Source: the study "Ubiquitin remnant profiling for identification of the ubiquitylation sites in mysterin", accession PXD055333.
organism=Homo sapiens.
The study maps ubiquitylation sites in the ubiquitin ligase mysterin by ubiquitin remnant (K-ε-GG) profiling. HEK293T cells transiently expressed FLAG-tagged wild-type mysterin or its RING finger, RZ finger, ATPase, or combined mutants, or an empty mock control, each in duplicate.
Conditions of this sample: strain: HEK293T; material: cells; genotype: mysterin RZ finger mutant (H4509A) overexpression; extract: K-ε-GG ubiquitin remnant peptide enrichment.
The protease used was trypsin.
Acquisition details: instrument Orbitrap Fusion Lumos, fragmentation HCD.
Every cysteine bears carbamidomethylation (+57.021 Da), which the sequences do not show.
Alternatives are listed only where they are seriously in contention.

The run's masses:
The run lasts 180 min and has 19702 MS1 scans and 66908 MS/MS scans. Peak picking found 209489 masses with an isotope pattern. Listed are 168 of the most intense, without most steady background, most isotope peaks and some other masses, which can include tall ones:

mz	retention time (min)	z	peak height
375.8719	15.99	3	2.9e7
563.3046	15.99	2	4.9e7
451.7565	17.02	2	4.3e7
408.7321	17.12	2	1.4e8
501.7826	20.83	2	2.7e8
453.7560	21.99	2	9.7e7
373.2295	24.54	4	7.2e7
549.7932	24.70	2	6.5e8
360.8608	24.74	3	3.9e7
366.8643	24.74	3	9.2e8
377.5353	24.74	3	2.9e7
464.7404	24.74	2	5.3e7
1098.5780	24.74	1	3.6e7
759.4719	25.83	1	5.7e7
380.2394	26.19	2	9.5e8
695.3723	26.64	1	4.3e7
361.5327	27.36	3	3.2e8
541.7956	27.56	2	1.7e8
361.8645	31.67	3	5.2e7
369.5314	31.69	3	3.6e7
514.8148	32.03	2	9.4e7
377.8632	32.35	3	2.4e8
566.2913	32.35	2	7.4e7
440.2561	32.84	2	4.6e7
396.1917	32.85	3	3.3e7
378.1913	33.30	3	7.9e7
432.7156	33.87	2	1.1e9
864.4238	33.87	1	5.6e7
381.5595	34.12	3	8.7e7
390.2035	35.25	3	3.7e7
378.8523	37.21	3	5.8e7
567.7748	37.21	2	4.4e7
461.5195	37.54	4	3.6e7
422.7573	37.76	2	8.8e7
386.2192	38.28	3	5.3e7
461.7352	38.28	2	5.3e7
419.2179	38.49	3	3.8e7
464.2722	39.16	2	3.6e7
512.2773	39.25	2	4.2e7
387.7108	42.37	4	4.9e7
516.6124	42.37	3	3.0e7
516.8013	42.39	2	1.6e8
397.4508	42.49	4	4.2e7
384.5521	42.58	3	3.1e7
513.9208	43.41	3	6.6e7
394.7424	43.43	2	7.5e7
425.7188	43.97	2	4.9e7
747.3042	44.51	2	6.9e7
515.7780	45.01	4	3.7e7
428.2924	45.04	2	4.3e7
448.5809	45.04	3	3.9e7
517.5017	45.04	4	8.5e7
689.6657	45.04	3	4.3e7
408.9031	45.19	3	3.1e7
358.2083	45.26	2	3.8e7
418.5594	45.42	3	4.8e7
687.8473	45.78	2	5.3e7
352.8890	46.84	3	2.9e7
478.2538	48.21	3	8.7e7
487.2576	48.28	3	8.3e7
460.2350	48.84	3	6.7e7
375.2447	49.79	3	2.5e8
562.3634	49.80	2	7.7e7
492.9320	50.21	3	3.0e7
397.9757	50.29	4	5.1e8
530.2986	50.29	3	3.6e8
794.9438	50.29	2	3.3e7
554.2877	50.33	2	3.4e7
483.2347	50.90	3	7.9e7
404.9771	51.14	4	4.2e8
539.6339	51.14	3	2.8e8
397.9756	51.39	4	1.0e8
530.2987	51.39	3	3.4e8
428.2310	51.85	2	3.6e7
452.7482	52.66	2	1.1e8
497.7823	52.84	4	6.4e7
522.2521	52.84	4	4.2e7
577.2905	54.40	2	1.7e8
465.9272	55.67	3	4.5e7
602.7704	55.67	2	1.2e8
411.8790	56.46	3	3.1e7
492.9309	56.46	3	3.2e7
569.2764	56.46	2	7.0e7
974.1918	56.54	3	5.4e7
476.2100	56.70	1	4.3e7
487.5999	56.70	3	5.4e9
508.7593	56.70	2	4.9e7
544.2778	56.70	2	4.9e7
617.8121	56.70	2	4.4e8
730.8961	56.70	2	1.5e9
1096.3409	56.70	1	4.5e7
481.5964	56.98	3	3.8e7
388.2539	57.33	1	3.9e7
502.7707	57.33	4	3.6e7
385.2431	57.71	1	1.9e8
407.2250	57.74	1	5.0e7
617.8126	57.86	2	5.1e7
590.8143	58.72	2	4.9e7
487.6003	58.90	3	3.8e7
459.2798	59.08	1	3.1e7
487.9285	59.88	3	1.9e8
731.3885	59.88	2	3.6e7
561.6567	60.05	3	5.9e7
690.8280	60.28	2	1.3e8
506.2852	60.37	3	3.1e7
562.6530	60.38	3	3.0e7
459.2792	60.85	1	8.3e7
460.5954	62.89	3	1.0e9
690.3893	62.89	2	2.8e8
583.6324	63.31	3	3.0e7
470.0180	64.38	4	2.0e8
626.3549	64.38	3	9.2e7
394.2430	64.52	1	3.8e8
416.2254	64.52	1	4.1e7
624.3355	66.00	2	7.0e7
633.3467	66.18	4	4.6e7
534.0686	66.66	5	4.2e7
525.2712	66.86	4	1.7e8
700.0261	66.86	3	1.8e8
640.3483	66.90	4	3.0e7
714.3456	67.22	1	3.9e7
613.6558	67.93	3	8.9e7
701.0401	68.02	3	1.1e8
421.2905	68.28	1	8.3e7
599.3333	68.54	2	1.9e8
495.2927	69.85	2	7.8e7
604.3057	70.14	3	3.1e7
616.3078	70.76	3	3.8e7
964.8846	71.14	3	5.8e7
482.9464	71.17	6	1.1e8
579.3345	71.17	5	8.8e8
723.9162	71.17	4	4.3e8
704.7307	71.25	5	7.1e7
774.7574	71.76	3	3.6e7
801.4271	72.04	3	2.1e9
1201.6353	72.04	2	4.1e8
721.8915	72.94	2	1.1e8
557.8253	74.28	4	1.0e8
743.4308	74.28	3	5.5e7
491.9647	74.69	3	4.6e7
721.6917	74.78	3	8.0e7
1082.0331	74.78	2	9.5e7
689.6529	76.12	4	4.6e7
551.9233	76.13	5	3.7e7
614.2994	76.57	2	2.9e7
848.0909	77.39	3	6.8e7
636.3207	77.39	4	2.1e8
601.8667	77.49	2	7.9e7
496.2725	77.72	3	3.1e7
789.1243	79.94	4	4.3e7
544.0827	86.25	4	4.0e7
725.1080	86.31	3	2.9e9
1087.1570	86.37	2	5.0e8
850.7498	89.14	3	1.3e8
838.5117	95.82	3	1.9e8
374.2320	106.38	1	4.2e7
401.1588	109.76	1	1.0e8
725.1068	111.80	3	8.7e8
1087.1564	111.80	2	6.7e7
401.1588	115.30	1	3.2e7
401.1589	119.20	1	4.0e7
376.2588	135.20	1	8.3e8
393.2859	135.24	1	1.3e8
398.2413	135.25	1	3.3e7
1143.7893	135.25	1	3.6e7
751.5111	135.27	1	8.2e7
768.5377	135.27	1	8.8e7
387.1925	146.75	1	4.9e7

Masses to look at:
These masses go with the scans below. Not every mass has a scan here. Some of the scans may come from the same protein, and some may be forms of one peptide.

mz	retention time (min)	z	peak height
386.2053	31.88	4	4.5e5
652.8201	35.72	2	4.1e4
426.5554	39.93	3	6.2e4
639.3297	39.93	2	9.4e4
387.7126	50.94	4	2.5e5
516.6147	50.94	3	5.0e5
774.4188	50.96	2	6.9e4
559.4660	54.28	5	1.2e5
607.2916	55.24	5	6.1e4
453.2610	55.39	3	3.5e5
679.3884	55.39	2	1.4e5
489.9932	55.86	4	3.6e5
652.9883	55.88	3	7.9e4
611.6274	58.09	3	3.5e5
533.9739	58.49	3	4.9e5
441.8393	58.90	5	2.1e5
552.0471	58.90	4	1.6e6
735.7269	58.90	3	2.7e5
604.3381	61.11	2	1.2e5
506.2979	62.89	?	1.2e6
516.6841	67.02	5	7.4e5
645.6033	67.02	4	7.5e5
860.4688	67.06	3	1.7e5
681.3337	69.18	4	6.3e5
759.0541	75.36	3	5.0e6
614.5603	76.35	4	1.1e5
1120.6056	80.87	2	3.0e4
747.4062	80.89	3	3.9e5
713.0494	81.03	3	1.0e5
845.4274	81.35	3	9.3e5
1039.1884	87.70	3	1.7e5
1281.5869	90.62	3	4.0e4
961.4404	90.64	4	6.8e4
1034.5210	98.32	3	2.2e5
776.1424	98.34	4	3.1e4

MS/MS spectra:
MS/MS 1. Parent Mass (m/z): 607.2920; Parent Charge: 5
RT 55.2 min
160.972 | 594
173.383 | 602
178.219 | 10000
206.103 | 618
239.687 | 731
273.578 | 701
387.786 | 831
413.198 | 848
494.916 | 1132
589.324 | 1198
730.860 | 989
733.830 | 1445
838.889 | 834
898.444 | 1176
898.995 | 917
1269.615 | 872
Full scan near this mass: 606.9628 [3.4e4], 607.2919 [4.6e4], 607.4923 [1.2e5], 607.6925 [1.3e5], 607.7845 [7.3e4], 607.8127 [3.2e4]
Annotation:
589.324: y5
733.830: y12++
838.889: y14++ +PL
206.103: b3++ +[Gln->pyro-Glu]-QK[GG]G
Candidate: [Gln->pyro-Glu]-QK[GG]GFHPHSKDPPLFCSCSHVTVVDR (very weak, 30%); [Gln->pyro-Glu]-QKGFHPHSK[GG]DPPLFCSCSHVTVVDR (very weak, 25%)

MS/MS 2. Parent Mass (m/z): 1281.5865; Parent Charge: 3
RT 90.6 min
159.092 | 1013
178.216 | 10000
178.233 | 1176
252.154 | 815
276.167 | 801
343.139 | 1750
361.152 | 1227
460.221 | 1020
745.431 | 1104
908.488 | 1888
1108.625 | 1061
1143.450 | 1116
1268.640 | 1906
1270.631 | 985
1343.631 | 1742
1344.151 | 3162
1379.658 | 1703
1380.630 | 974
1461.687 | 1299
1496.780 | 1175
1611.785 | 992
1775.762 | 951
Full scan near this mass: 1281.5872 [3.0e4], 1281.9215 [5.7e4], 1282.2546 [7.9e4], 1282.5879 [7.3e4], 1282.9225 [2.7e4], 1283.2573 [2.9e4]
Annotation:
276.167: y2 +TR
745.431: y5 +NLK[GG]
908.488: y6 +Y
1108.625: y8 +SI
1268.640: y9 +C
1343.631: y23++
361.152: b3 +SSW
460.221: b4 +V
343.139: b3-H2O
1775.762: b31-NH3++
159.092: imm(W)
Candidate: SSWVMTCAYAPSGNYVACGGLDNICSIYNLK[GG]TR (strong, 90%)

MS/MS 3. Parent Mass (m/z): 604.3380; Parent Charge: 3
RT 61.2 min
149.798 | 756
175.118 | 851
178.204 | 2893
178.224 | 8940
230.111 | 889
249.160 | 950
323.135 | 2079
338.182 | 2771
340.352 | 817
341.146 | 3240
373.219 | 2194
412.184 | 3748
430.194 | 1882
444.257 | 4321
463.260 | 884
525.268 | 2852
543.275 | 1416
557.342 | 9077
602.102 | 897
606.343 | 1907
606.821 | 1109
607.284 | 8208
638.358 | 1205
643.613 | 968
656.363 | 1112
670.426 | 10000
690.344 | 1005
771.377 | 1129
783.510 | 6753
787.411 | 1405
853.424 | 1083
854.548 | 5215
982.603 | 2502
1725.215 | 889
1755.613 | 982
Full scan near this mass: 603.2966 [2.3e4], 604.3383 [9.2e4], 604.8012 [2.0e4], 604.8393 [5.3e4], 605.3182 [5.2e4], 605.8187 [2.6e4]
Annotation: no assignments
Candidate: unidentified

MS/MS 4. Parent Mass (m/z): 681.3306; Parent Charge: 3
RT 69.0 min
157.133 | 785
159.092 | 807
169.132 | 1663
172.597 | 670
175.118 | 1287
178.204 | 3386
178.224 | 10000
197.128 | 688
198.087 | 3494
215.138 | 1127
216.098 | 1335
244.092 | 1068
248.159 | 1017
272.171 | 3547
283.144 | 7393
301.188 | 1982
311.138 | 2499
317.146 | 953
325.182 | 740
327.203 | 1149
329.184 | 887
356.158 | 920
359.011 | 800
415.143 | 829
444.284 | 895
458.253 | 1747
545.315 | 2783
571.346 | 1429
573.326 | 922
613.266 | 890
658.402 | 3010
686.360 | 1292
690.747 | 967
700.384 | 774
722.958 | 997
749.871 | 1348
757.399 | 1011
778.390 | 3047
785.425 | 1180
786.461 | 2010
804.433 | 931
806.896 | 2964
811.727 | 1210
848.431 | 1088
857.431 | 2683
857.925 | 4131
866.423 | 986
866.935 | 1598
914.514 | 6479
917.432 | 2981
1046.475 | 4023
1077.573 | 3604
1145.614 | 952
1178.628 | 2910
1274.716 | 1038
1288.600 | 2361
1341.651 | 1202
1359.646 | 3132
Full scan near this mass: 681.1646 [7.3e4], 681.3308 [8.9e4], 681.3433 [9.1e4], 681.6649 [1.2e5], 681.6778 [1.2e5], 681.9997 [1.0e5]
Annotation:
175.118: y1 +R
545.315: y3 +QK[GG]
658.402: y4 +L
786.461: y5 +Q
914.514: y7 +GA
1077.573: y8 +Y
1178.628: y9 +T
866.423: y14++
311.138: b2 +YF
283.144: a2
244.092: int GEG
Candidate: YFFGEGYTYGAQLQK[GG]R (very strong, 99%)

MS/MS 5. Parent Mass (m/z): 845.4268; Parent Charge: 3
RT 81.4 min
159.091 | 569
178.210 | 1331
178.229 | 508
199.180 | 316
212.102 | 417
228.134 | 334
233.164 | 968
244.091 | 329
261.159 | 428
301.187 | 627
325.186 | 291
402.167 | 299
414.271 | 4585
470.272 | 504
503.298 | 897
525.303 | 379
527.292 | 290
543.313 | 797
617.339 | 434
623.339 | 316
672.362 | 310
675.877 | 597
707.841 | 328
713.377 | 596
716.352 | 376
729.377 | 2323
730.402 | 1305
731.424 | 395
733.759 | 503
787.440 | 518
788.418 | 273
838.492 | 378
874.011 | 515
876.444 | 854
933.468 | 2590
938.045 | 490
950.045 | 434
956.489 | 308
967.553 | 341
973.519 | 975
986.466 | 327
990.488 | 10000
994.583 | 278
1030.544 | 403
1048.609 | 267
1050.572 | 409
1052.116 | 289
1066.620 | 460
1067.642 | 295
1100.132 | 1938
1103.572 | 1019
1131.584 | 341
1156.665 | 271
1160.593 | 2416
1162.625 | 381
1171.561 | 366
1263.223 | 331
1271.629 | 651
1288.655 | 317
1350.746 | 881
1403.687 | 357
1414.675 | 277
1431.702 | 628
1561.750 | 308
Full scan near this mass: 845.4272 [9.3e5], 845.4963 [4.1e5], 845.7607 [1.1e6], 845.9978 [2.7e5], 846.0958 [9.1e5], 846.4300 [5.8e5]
Annotation:
414.271: y4
543.313: y5 +E
672.362: y6 +E
729.377: y7 +G
876.444: y8 +F
933.468: y9 +G
990.488: y10 +G
1103.572: y11 +I
1160.593: y12 +G
1288.655: y13 +Q
1403.687: y14 +D
1561.750: y16 +GT
261.159: b2 +FL
503.298: b3 +K[GG]
617.339: b4 +N
787.440: b6 +IG
973.519: b7 +W
1030.544: b8 +G
1131.584: b9 +T
1431.702: b12 +DQG
716.352: b12++
525.303: y5-H2O
1271.629: y13-NH3
956.489: b7-NH3
1414.675: b12-NH3
707.841: b12-NH3++
233.164: a2
228.134: int NI
244.091: int DQ
470.272: int LK[GG]N
527.292: int K[GG]NIG
159.091: imm(W)
Candidate: FLK[GG]NIGWGTDQGIGGFGEEPGIK (very strong, 99%)

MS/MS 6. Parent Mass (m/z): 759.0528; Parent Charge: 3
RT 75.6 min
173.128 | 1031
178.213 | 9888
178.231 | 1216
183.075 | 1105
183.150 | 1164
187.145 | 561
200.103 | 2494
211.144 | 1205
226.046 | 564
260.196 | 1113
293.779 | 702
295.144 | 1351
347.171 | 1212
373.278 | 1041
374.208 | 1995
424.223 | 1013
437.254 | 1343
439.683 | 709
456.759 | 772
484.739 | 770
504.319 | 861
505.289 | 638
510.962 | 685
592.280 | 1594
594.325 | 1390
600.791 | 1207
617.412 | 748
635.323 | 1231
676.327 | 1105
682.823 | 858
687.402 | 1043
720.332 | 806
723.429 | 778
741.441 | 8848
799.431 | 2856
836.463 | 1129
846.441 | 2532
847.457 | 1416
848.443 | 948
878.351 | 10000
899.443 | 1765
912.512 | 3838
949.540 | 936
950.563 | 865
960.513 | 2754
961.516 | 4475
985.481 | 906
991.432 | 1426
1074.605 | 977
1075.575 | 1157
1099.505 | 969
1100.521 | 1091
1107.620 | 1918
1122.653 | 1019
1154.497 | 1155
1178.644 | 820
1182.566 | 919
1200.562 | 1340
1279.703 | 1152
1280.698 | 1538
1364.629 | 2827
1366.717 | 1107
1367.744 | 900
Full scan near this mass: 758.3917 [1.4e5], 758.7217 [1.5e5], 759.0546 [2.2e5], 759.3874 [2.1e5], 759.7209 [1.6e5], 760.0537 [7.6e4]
Annotation: no assignments
Candidate: unassigned

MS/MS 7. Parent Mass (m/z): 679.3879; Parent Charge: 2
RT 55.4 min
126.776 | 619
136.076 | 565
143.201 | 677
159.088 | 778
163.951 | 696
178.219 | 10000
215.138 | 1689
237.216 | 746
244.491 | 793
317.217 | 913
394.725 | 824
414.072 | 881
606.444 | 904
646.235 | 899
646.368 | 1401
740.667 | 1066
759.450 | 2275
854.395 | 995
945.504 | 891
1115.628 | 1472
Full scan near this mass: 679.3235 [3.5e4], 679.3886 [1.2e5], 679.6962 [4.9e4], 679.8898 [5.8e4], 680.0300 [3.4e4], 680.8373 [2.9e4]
Annotation:
317.217: y3 +GLK
646.368: y6 +ESI
759.450: y7 +I
1115.628: y9 +NK[GG]
215.138: a2
Candidate: IENK[GG]IESIGLK (strong, 90%)

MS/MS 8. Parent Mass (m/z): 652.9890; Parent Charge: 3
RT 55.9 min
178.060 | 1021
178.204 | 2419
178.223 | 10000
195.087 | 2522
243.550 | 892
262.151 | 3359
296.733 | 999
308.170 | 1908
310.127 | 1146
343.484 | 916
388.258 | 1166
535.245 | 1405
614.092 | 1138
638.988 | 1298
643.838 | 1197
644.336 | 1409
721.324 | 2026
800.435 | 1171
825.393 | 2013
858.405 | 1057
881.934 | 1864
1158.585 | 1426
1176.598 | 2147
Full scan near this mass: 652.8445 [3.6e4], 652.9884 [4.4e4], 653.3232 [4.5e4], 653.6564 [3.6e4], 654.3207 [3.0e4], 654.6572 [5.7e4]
Annotation:
262.151: y2 +SR
535.245: y5 +GTD
721.324: y6 +W
825.393: y13++
881.934: y14++ +L
195.087: b2 +GH
308.170: b3 +L
Candidate: GHLAK[GG]IYAMHWGTDSR (strong, 90%)

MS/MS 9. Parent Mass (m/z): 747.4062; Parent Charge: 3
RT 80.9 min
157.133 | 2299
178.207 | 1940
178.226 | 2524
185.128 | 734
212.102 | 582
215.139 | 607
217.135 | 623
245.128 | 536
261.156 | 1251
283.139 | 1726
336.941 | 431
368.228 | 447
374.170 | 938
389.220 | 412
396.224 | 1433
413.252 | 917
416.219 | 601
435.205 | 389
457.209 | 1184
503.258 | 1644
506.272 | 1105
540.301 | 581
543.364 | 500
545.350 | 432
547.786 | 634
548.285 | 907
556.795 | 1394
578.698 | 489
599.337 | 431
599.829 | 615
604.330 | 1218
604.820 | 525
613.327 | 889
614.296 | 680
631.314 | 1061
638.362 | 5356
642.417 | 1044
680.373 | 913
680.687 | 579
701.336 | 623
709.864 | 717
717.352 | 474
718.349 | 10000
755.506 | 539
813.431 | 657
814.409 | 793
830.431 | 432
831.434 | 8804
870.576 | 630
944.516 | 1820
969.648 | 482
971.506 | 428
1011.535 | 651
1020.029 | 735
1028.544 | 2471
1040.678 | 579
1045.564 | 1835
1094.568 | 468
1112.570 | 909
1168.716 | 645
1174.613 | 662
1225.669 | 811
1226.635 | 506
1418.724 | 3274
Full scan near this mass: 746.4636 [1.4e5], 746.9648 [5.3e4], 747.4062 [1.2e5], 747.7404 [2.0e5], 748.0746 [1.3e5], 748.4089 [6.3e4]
Annotation:
261.156: y3 +GGK
503.258: y5 +NQ
631.314: y6 +Q
718.349: y7 +S
831.434: y8 +L
416.219: y8++
944.516: y9 +L
1045.564: y10 +T
1174.613: y11 +E
1418.724: y13 +PF
709.864: y13++
1028.544: y18++
185.128: b2 +AL
614.296: y6-NH3
813.431: y8-H2O
814.409: y8-NH3
971.506: y17-NH3++
1020.029: y18-NH3++
157.133: a2
215.139: int TL
217.135: int PF-CO
245.128: int PF
283.139: int PGQ
374.170: int PFE
396.224: int LPGQ
638.362: int PGQLK[GG]
Candidate: ALPGQLK[GG]PFETLLSQNQGGK (very strong, 99%)

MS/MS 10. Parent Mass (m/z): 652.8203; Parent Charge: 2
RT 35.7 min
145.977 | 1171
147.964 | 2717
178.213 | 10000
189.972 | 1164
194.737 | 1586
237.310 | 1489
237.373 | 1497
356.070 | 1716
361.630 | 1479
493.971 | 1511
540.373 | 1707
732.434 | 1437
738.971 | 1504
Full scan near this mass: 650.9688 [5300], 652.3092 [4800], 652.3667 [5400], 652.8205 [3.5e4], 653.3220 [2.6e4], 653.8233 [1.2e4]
Annotation:
732.434: y5
Candidate: VDDNEETIK[GG]K (weak, 50%); VDDNEETIKK[GG] (very weak, 10%)

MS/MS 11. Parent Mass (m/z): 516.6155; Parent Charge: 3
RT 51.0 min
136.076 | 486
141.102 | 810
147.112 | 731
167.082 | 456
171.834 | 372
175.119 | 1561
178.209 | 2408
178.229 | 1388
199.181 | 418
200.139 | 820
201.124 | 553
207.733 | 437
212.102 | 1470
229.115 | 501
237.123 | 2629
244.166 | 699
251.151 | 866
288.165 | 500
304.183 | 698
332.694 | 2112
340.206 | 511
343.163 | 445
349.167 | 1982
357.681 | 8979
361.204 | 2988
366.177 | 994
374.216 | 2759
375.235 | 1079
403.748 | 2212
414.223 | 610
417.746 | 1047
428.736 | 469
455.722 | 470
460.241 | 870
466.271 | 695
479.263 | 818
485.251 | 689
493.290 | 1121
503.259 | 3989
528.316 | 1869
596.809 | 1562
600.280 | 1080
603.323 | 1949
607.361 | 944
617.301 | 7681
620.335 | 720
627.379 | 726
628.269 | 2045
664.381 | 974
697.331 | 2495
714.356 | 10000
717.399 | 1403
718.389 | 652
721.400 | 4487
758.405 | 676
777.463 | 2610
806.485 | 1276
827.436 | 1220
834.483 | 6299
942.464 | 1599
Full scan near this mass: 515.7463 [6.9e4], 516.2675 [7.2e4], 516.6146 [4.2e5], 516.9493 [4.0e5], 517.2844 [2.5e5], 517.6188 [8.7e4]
Annotation:
175.119: y1 +R
374.216: y3 +QA
503.259: y4 +E
617.301: y5 +N
714.356: y6 +P
357.681: y6++
827.436: y7 +L
414.223: y7++
942.464: y8 +D
596.809: y10++ +HI
493.290: b3 +K[GG]IH
721.400: b5 +ID
361.204: b5++
834.483: b6 +L
417.746: b6++
466.271: b7++ +P
485.251: y4-H2O
600.280: y5-NH3
697.331: y6-NH3
349.167: y6-NH3++
806.485: a6
212.102: int PN
251.151: int IH
366.177: int HID
479.263: int IHID
Candidate: K[GG]IHIDLPNEQAR (very strong, 99%)

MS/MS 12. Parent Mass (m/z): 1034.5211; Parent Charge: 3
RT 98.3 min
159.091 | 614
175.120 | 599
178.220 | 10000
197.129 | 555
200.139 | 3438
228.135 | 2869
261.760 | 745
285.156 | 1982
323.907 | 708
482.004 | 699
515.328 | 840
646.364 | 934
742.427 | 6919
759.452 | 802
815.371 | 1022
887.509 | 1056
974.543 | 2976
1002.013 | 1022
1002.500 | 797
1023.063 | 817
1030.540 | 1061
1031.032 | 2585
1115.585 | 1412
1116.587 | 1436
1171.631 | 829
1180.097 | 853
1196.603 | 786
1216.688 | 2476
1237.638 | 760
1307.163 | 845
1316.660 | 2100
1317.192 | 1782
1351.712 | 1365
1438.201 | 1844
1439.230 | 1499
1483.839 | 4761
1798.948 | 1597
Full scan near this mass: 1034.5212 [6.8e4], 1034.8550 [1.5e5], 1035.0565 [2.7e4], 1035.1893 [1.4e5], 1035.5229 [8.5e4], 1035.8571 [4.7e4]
Annotation:
175.120: y1 +R
515.328: y4 +NLI
646.364: y5 +M
759.452: y6 +L
887.509: y7 +Q
974.543: y8 +S
1216.688: y9 +K[GG]
1483.839: y12 +PGI
742.427: y12++
1798.948: y15 +GEE
1002.013: y17++ +GF
1030.540: y18++ +G
1115.585: y20++ +GI
228.135: b2 +NI
285.156: b3 +G
1307.163: y24-H2O++
200.139: a2
159.091: imm(W)
Candidate: NIGWGTDQGIGGFGEEPGIK[GG]SQLMNLIR (very strong, 99%)

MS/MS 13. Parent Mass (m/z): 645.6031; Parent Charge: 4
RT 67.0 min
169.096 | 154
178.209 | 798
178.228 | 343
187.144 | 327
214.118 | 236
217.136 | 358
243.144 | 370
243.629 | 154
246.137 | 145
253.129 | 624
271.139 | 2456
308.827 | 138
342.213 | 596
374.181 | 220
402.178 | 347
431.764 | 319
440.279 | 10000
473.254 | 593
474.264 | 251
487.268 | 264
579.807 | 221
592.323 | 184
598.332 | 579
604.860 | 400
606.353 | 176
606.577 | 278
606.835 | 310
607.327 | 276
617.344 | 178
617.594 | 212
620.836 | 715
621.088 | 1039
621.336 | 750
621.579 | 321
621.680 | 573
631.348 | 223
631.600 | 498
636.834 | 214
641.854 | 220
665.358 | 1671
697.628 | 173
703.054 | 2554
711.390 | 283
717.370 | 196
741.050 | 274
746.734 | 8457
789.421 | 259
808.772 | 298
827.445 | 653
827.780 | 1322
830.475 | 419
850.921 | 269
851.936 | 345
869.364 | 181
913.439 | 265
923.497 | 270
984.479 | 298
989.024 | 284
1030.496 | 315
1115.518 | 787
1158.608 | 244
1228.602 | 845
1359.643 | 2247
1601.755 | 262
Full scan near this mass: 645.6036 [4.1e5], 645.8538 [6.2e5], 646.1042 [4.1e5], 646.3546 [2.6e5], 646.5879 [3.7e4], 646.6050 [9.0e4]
Annotation:
440.279: y8++
604.860: y11++ +TLD
474.264: y13+++ +PD
621.680: y17+++
665.358: y18+++ +M
703.054: y19+++ +I
746.734: y20+++ +M
827.445: y21+++ +K[GG]
620.836: y21++++
342.213: b2 +VK[GG]
473.254: b3 +M
850.921: b14++
431.764: y8-NH3++
923.497: y17-NH3++
989.024: y18-NH3++
169.096: int PA
487.268: int K[GG]MI
621.088: y21++++ M+1
621.336: y21++++ M+2
827.780: y21+++ M+1
Candidate: VK[GG]MIMATNRPDTLDPALLRPGR (strong, 90%)

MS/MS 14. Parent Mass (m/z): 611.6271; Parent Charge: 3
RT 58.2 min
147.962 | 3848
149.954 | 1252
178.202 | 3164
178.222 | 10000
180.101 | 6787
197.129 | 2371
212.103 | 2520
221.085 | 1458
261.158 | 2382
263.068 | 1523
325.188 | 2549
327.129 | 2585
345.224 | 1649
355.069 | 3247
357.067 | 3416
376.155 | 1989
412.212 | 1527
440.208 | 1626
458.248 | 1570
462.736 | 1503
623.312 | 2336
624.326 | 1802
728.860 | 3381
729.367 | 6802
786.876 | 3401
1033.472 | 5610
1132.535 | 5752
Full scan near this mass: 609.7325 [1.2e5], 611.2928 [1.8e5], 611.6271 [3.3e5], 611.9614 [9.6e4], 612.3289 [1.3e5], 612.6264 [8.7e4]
Annotation:
345.224: y3 +VAR
623.312: y5 +YD
1033.472: y9
1132.535: y10 +V
728.860: y13++ +PNI
376.155: b3 +IM[Oxidation]D
197.129: b2-CH4SO
325.188: int PNI
327.129: int DPN
729.367: y13++ M+1
Candidate: IM[Oxidation]DPNIVGSEHYDVAR picked at isotope +1 (strong, 90%)

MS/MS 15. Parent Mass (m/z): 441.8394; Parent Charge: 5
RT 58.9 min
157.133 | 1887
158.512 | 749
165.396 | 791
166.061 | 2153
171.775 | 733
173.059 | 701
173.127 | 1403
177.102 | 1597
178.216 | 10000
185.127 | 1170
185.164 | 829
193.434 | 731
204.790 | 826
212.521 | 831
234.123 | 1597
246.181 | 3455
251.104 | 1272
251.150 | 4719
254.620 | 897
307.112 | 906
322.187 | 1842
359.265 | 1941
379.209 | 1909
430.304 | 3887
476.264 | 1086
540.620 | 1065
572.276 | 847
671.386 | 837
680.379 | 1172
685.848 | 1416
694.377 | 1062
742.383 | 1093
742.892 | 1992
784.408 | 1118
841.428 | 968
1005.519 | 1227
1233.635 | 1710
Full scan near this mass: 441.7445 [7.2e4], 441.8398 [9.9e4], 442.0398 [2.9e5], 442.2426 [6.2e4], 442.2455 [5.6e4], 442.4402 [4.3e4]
Annotation:
246.181: y2 +VK
359.265: y3 +I
430.304: y4 +A
251.150: b2 +IH
322.187: b3 +A
379.209: b4 +G
476.264: b5 +P
742.383: b13++
Candidate: IHAGPITK[GG]HGEIDYEAIVK (strong, 90%)

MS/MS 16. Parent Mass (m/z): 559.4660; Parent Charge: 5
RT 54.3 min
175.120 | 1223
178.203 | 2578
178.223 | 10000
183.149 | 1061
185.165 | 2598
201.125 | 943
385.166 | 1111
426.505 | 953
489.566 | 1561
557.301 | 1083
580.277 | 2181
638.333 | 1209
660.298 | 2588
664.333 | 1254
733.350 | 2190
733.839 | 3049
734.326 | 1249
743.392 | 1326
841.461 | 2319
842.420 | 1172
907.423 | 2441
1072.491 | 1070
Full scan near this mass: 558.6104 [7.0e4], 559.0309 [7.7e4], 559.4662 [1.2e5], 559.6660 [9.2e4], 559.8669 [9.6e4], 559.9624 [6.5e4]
Annotation:
175.120: y1 +R
580.277: y10++
660.298: y11++ +C
733.839: y12++ +F
664.333: b11++
Candidate: GFHPHSK[GG]DPPLFCSCSHVTVVDR (weak, 60%)

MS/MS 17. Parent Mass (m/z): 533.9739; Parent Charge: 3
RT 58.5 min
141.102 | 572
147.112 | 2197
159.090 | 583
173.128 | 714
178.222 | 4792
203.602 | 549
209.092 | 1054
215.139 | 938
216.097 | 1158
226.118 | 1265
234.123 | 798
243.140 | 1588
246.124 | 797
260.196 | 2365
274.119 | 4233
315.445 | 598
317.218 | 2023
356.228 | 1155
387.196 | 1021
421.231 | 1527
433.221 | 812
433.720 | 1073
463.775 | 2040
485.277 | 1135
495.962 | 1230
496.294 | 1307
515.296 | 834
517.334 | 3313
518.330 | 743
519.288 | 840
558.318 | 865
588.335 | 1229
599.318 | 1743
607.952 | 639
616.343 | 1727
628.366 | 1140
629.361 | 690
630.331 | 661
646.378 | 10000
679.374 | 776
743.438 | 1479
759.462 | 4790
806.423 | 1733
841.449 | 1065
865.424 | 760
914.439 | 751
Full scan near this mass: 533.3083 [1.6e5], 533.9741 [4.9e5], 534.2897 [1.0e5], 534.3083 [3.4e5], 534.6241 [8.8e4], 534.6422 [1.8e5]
Compared with scan 7, the neutral mass is about 242.14 Da heavier. The peaks in common include that scan's y3, y6 and y7.
Annotation:
147.112: y1 +K
260.196: y2 +L
317.218: y3 +G
517.334: y5 +SI
646.378: y6 +E
759.462: y7 +I
558.318: y9++ +NK[GG]
743.438: y12++ +KIE
495.962: y12+++
243.140: b2 +NK
356.228: b3 +I
485.277: b4 +E
599.318: b5 +N
841.449: b6 +K[GG]
421.231: b6++
628.366: y6-H2O
629.361: y6-NH3
226.118: b2-NH3
496.294: y12+++ M+1
Candidate: NKIENK[GG]IESIGLK (very strong, 99%)

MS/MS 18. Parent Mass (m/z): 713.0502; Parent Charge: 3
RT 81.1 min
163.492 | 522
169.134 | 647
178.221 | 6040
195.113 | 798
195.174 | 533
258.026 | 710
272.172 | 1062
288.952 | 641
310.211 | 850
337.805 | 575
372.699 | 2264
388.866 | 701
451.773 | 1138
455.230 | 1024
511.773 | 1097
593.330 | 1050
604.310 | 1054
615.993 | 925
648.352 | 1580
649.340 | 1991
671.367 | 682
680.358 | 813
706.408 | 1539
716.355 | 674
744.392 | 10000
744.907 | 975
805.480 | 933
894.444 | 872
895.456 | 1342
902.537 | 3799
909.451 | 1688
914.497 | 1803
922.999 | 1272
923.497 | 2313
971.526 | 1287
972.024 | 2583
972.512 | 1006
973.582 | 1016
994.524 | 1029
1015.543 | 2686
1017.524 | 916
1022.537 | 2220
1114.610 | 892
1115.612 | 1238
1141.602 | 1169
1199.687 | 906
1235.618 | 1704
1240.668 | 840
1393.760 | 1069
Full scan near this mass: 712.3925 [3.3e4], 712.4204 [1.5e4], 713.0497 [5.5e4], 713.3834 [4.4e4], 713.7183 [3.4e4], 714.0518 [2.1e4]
Annotation:
593.330: y5
706.408: y6 +I
805.480: y7 +V
902.537: y8 +P
451.773: y8++
973.582: y9 +A
1235.618: b10
716.355: b12++ +PV
Candidate: KGPEFTK[GG]DFAPVIVEAFK (weak, 55%); K[GG]GPEFTKDFAPVIVEAFK (very weak, 35%)

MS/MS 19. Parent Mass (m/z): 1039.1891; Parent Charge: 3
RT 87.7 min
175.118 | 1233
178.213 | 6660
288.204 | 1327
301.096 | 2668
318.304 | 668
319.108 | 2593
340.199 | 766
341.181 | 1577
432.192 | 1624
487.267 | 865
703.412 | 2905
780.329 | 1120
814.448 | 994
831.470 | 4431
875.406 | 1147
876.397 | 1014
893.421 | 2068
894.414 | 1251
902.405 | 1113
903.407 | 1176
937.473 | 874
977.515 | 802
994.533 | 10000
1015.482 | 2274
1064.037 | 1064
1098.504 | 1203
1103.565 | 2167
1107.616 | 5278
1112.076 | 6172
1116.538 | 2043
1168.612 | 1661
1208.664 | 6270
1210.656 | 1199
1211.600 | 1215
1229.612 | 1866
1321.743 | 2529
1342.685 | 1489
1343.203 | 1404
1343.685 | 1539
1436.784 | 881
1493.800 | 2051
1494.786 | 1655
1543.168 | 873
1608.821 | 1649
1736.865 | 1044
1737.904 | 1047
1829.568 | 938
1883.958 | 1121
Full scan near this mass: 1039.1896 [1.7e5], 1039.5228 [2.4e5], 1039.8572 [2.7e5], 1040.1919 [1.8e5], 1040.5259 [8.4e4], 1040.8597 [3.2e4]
Annotation:
175.118: y1 +R
288.204: y2 +L
703.412: y6
831.470: y7 +Q
994.533: y8 +Y
1107.616: y9 +L
1208.664: y10 +T
1321.743: y11 +L
1436.784: y12 +D
1493.800: y13 +G
1608.821: y14 +D
1736.865: y15 +Q
1883.958: y16 +F
1112.076: y18++ +PK[GG]
1168.612: y19++ +L
1342.685: y22++ +YGQ
319.108: b3 +ASC
432.192: b4 +L
780.329: b7 +YGQ
893.421: b8 +L
814.448: y7-NH3
977.515: y8-NH3
1103.565: y18-NH3++
301.096: b3-H2O
875.406: b8-H2O
876.397: b8-NH3
340.199: int PK[GG]
487.267: int PK[GG]F
Candidate: ASCLYGQLPK[GG]FQDGDLTLYQSNTILR (very strong, 99%)

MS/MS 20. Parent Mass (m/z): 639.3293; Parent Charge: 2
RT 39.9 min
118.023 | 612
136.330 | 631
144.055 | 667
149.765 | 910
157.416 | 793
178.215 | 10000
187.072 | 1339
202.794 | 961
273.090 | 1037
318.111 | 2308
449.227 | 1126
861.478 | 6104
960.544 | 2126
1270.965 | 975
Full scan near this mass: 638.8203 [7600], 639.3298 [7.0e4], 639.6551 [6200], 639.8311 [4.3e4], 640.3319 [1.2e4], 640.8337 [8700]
Annotation:
861.478: y7
960.544: y8 +V
187.072: b2 +DA
318.111: b3 +M
Candidate: DAMVAK[GG]VNTSK (strong, 85%)

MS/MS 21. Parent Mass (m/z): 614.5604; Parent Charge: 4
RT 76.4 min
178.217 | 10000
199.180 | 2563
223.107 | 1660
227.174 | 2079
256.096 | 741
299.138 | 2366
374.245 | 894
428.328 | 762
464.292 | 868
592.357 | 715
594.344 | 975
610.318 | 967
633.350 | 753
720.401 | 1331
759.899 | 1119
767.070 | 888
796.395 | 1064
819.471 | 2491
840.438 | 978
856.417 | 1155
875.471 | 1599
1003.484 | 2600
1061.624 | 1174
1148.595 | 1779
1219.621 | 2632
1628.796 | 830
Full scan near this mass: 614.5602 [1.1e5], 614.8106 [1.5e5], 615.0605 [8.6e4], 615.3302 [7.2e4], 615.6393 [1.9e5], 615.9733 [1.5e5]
Annotation:
464.292: y4
592.357: y5 +Q
720.401: y6 +Q
819.471: y7 +V
1061.624: y8 +K[GG]
840.438: y14++
256.096: b3-H2O
Candidate: ASDAFHFFQSGQAK[GG]VQQGFLK (strong, 90%)

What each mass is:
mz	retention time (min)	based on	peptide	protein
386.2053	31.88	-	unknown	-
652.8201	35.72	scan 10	VDDNEETIK[GG]K (uncertain)	AK1, if the peptide is right
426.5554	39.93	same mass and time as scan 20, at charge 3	DAMVAK[GG]VNTSK	AK1
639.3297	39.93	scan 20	DAMVAK[GG]VNTSK	AK1
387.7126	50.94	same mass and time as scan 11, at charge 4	K[GG]IHIDLPNEQAR	PSMC6
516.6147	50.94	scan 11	K[GG]IHIDLPNEQAR	PSMC6
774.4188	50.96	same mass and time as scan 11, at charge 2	K[GG]IHIDLPNEQAR	PSMC6
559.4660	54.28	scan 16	GFHPHSK[GG]DPPLFCSCSHVTVVDR (uncertain)	STAMBP, if the peptide is right
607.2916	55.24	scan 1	[Gln->pyro-Glu]-QK[GG]GFHPHSKDPPLFCSCSHVTVVDR (only a guess)	STAMBP, if the peptide is right
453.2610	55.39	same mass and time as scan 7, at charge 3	IENK[GG]IESIGLK	PRAF2
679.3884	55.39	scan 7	IENK[GG]IESIGLK	PRAF2
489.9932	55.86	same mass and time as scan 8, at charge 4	GHLAK[GG]IYAMHWGTDSR	GNB1 (or a close relative)
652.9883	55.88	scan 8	GHLAK[GG]IYAMHWGTDSR	GNB1 (or a close relative)
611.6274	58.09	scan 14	IM[Oxidation]DPNIVGSEHYDVAR picked at isotope +1	ATP5F1B
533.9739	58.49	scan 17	NKIENK[GG]IESIGLK	PRAF2
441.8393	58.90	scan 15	IHAGPITK[GG]HGEIDYEAIVK	PSMC6
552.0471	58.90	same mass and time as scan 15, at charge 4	IHAGPITK[GG]HGEIDYEAIVK	PSMC6
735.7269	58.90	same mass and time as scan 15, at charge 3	IHAGPITK[GG]HGEIDYEAIVK	PSMC6
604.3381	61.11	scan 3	unknown	-
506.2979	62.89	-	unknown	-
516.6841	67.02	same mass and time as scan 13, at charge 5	VK[GG]MIMATNRPDTLDPALLRPGR	PSMC6
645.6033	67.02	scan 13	VK[GG]MIMATNRPDTLDPALLRPGR	PSMC6
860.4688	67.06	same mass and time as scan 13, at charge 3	VK[GG]MIMATNRPDTLDPALLRPGR	PSMC6
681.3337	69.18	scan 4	YFFGEGYTYGAQLQK[GG]R	ALKBH5
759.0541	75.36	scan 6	unknown	-
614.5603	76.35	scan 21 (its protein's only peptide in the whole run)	ASDAFHFFQSGQAK[GG]VQQGFLK	CLUH (rests on one peptide)
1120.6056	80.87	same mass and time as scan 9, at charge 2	ALPGQLK[GG]PFETLLSQNQGGK	GSTP1
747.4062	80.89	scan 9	ALPGQLK[GG]PFETLLSQNQGGK	GSTP1
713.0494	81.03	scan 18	KGPEFTK[GG]DFAPVIVEAFK (site uncertain)	RPRD1A
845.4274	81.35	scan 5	FLK[GG]NIGWGTDQGIGGFGEEPGIK	IER3IP1
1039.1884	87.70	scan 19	ASCLYGQLPK[GG]FQDGDLTLYQSNTILR	GSTP1
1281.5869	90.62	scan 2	SSWVMTCAYAPSGNYVACGGLDNICSIYNLK[GG]TR	GNB1 (or a close relative)
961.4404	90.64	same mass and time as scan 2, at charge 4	SSWVMTCAYAPSGNYVACGGLDNICSIYNLK[GG]TR	GNB1 (or a close relative)
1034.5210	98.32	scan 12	NIGWGTDQGIGGFGEEPGIK[GG]SQLMNLIR	IER3IP1
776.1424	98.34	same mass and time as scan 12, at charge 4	NIGWGTDQGIGGFGEEPGIK[GG]SQLMNLIR	IER3IP1

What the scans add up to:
- Scans 2 and 8: 2 peptides of Guanine nucleotide-binding protein G(I)/G(S)/G(T) subunit beta-1 (GNB1, P62873). These scans cover residues 53-68 and 97-129 of its 340 residues. Each could also come from a close relative.
- Scans 5 and 12: 2 peptides of Immediate early response 3-interacting protein 1 (IER3IP1, Q9Y5U9). These scans cover residues 27-57 of its 82 residues.
- Scans 7 and 17: 2 peptides of PRA1 family protein 2 (PRAF2, O60831). These scans cover residues 147-159 of its 178 residues.
- Scans 9 and 19: 2 peptides of Glutathione S-transferase P (GSTP1, P09211). These scans cover residues 46-71 and 122-141 of its 210 residues.
- Scans 11, 13 and 15: 3 peptides of 26S proteasome regulatory subunit 10B (PSMC6, P62333). These scans cover residues 273-294, 298-309 and 315-333 of its 389 residues.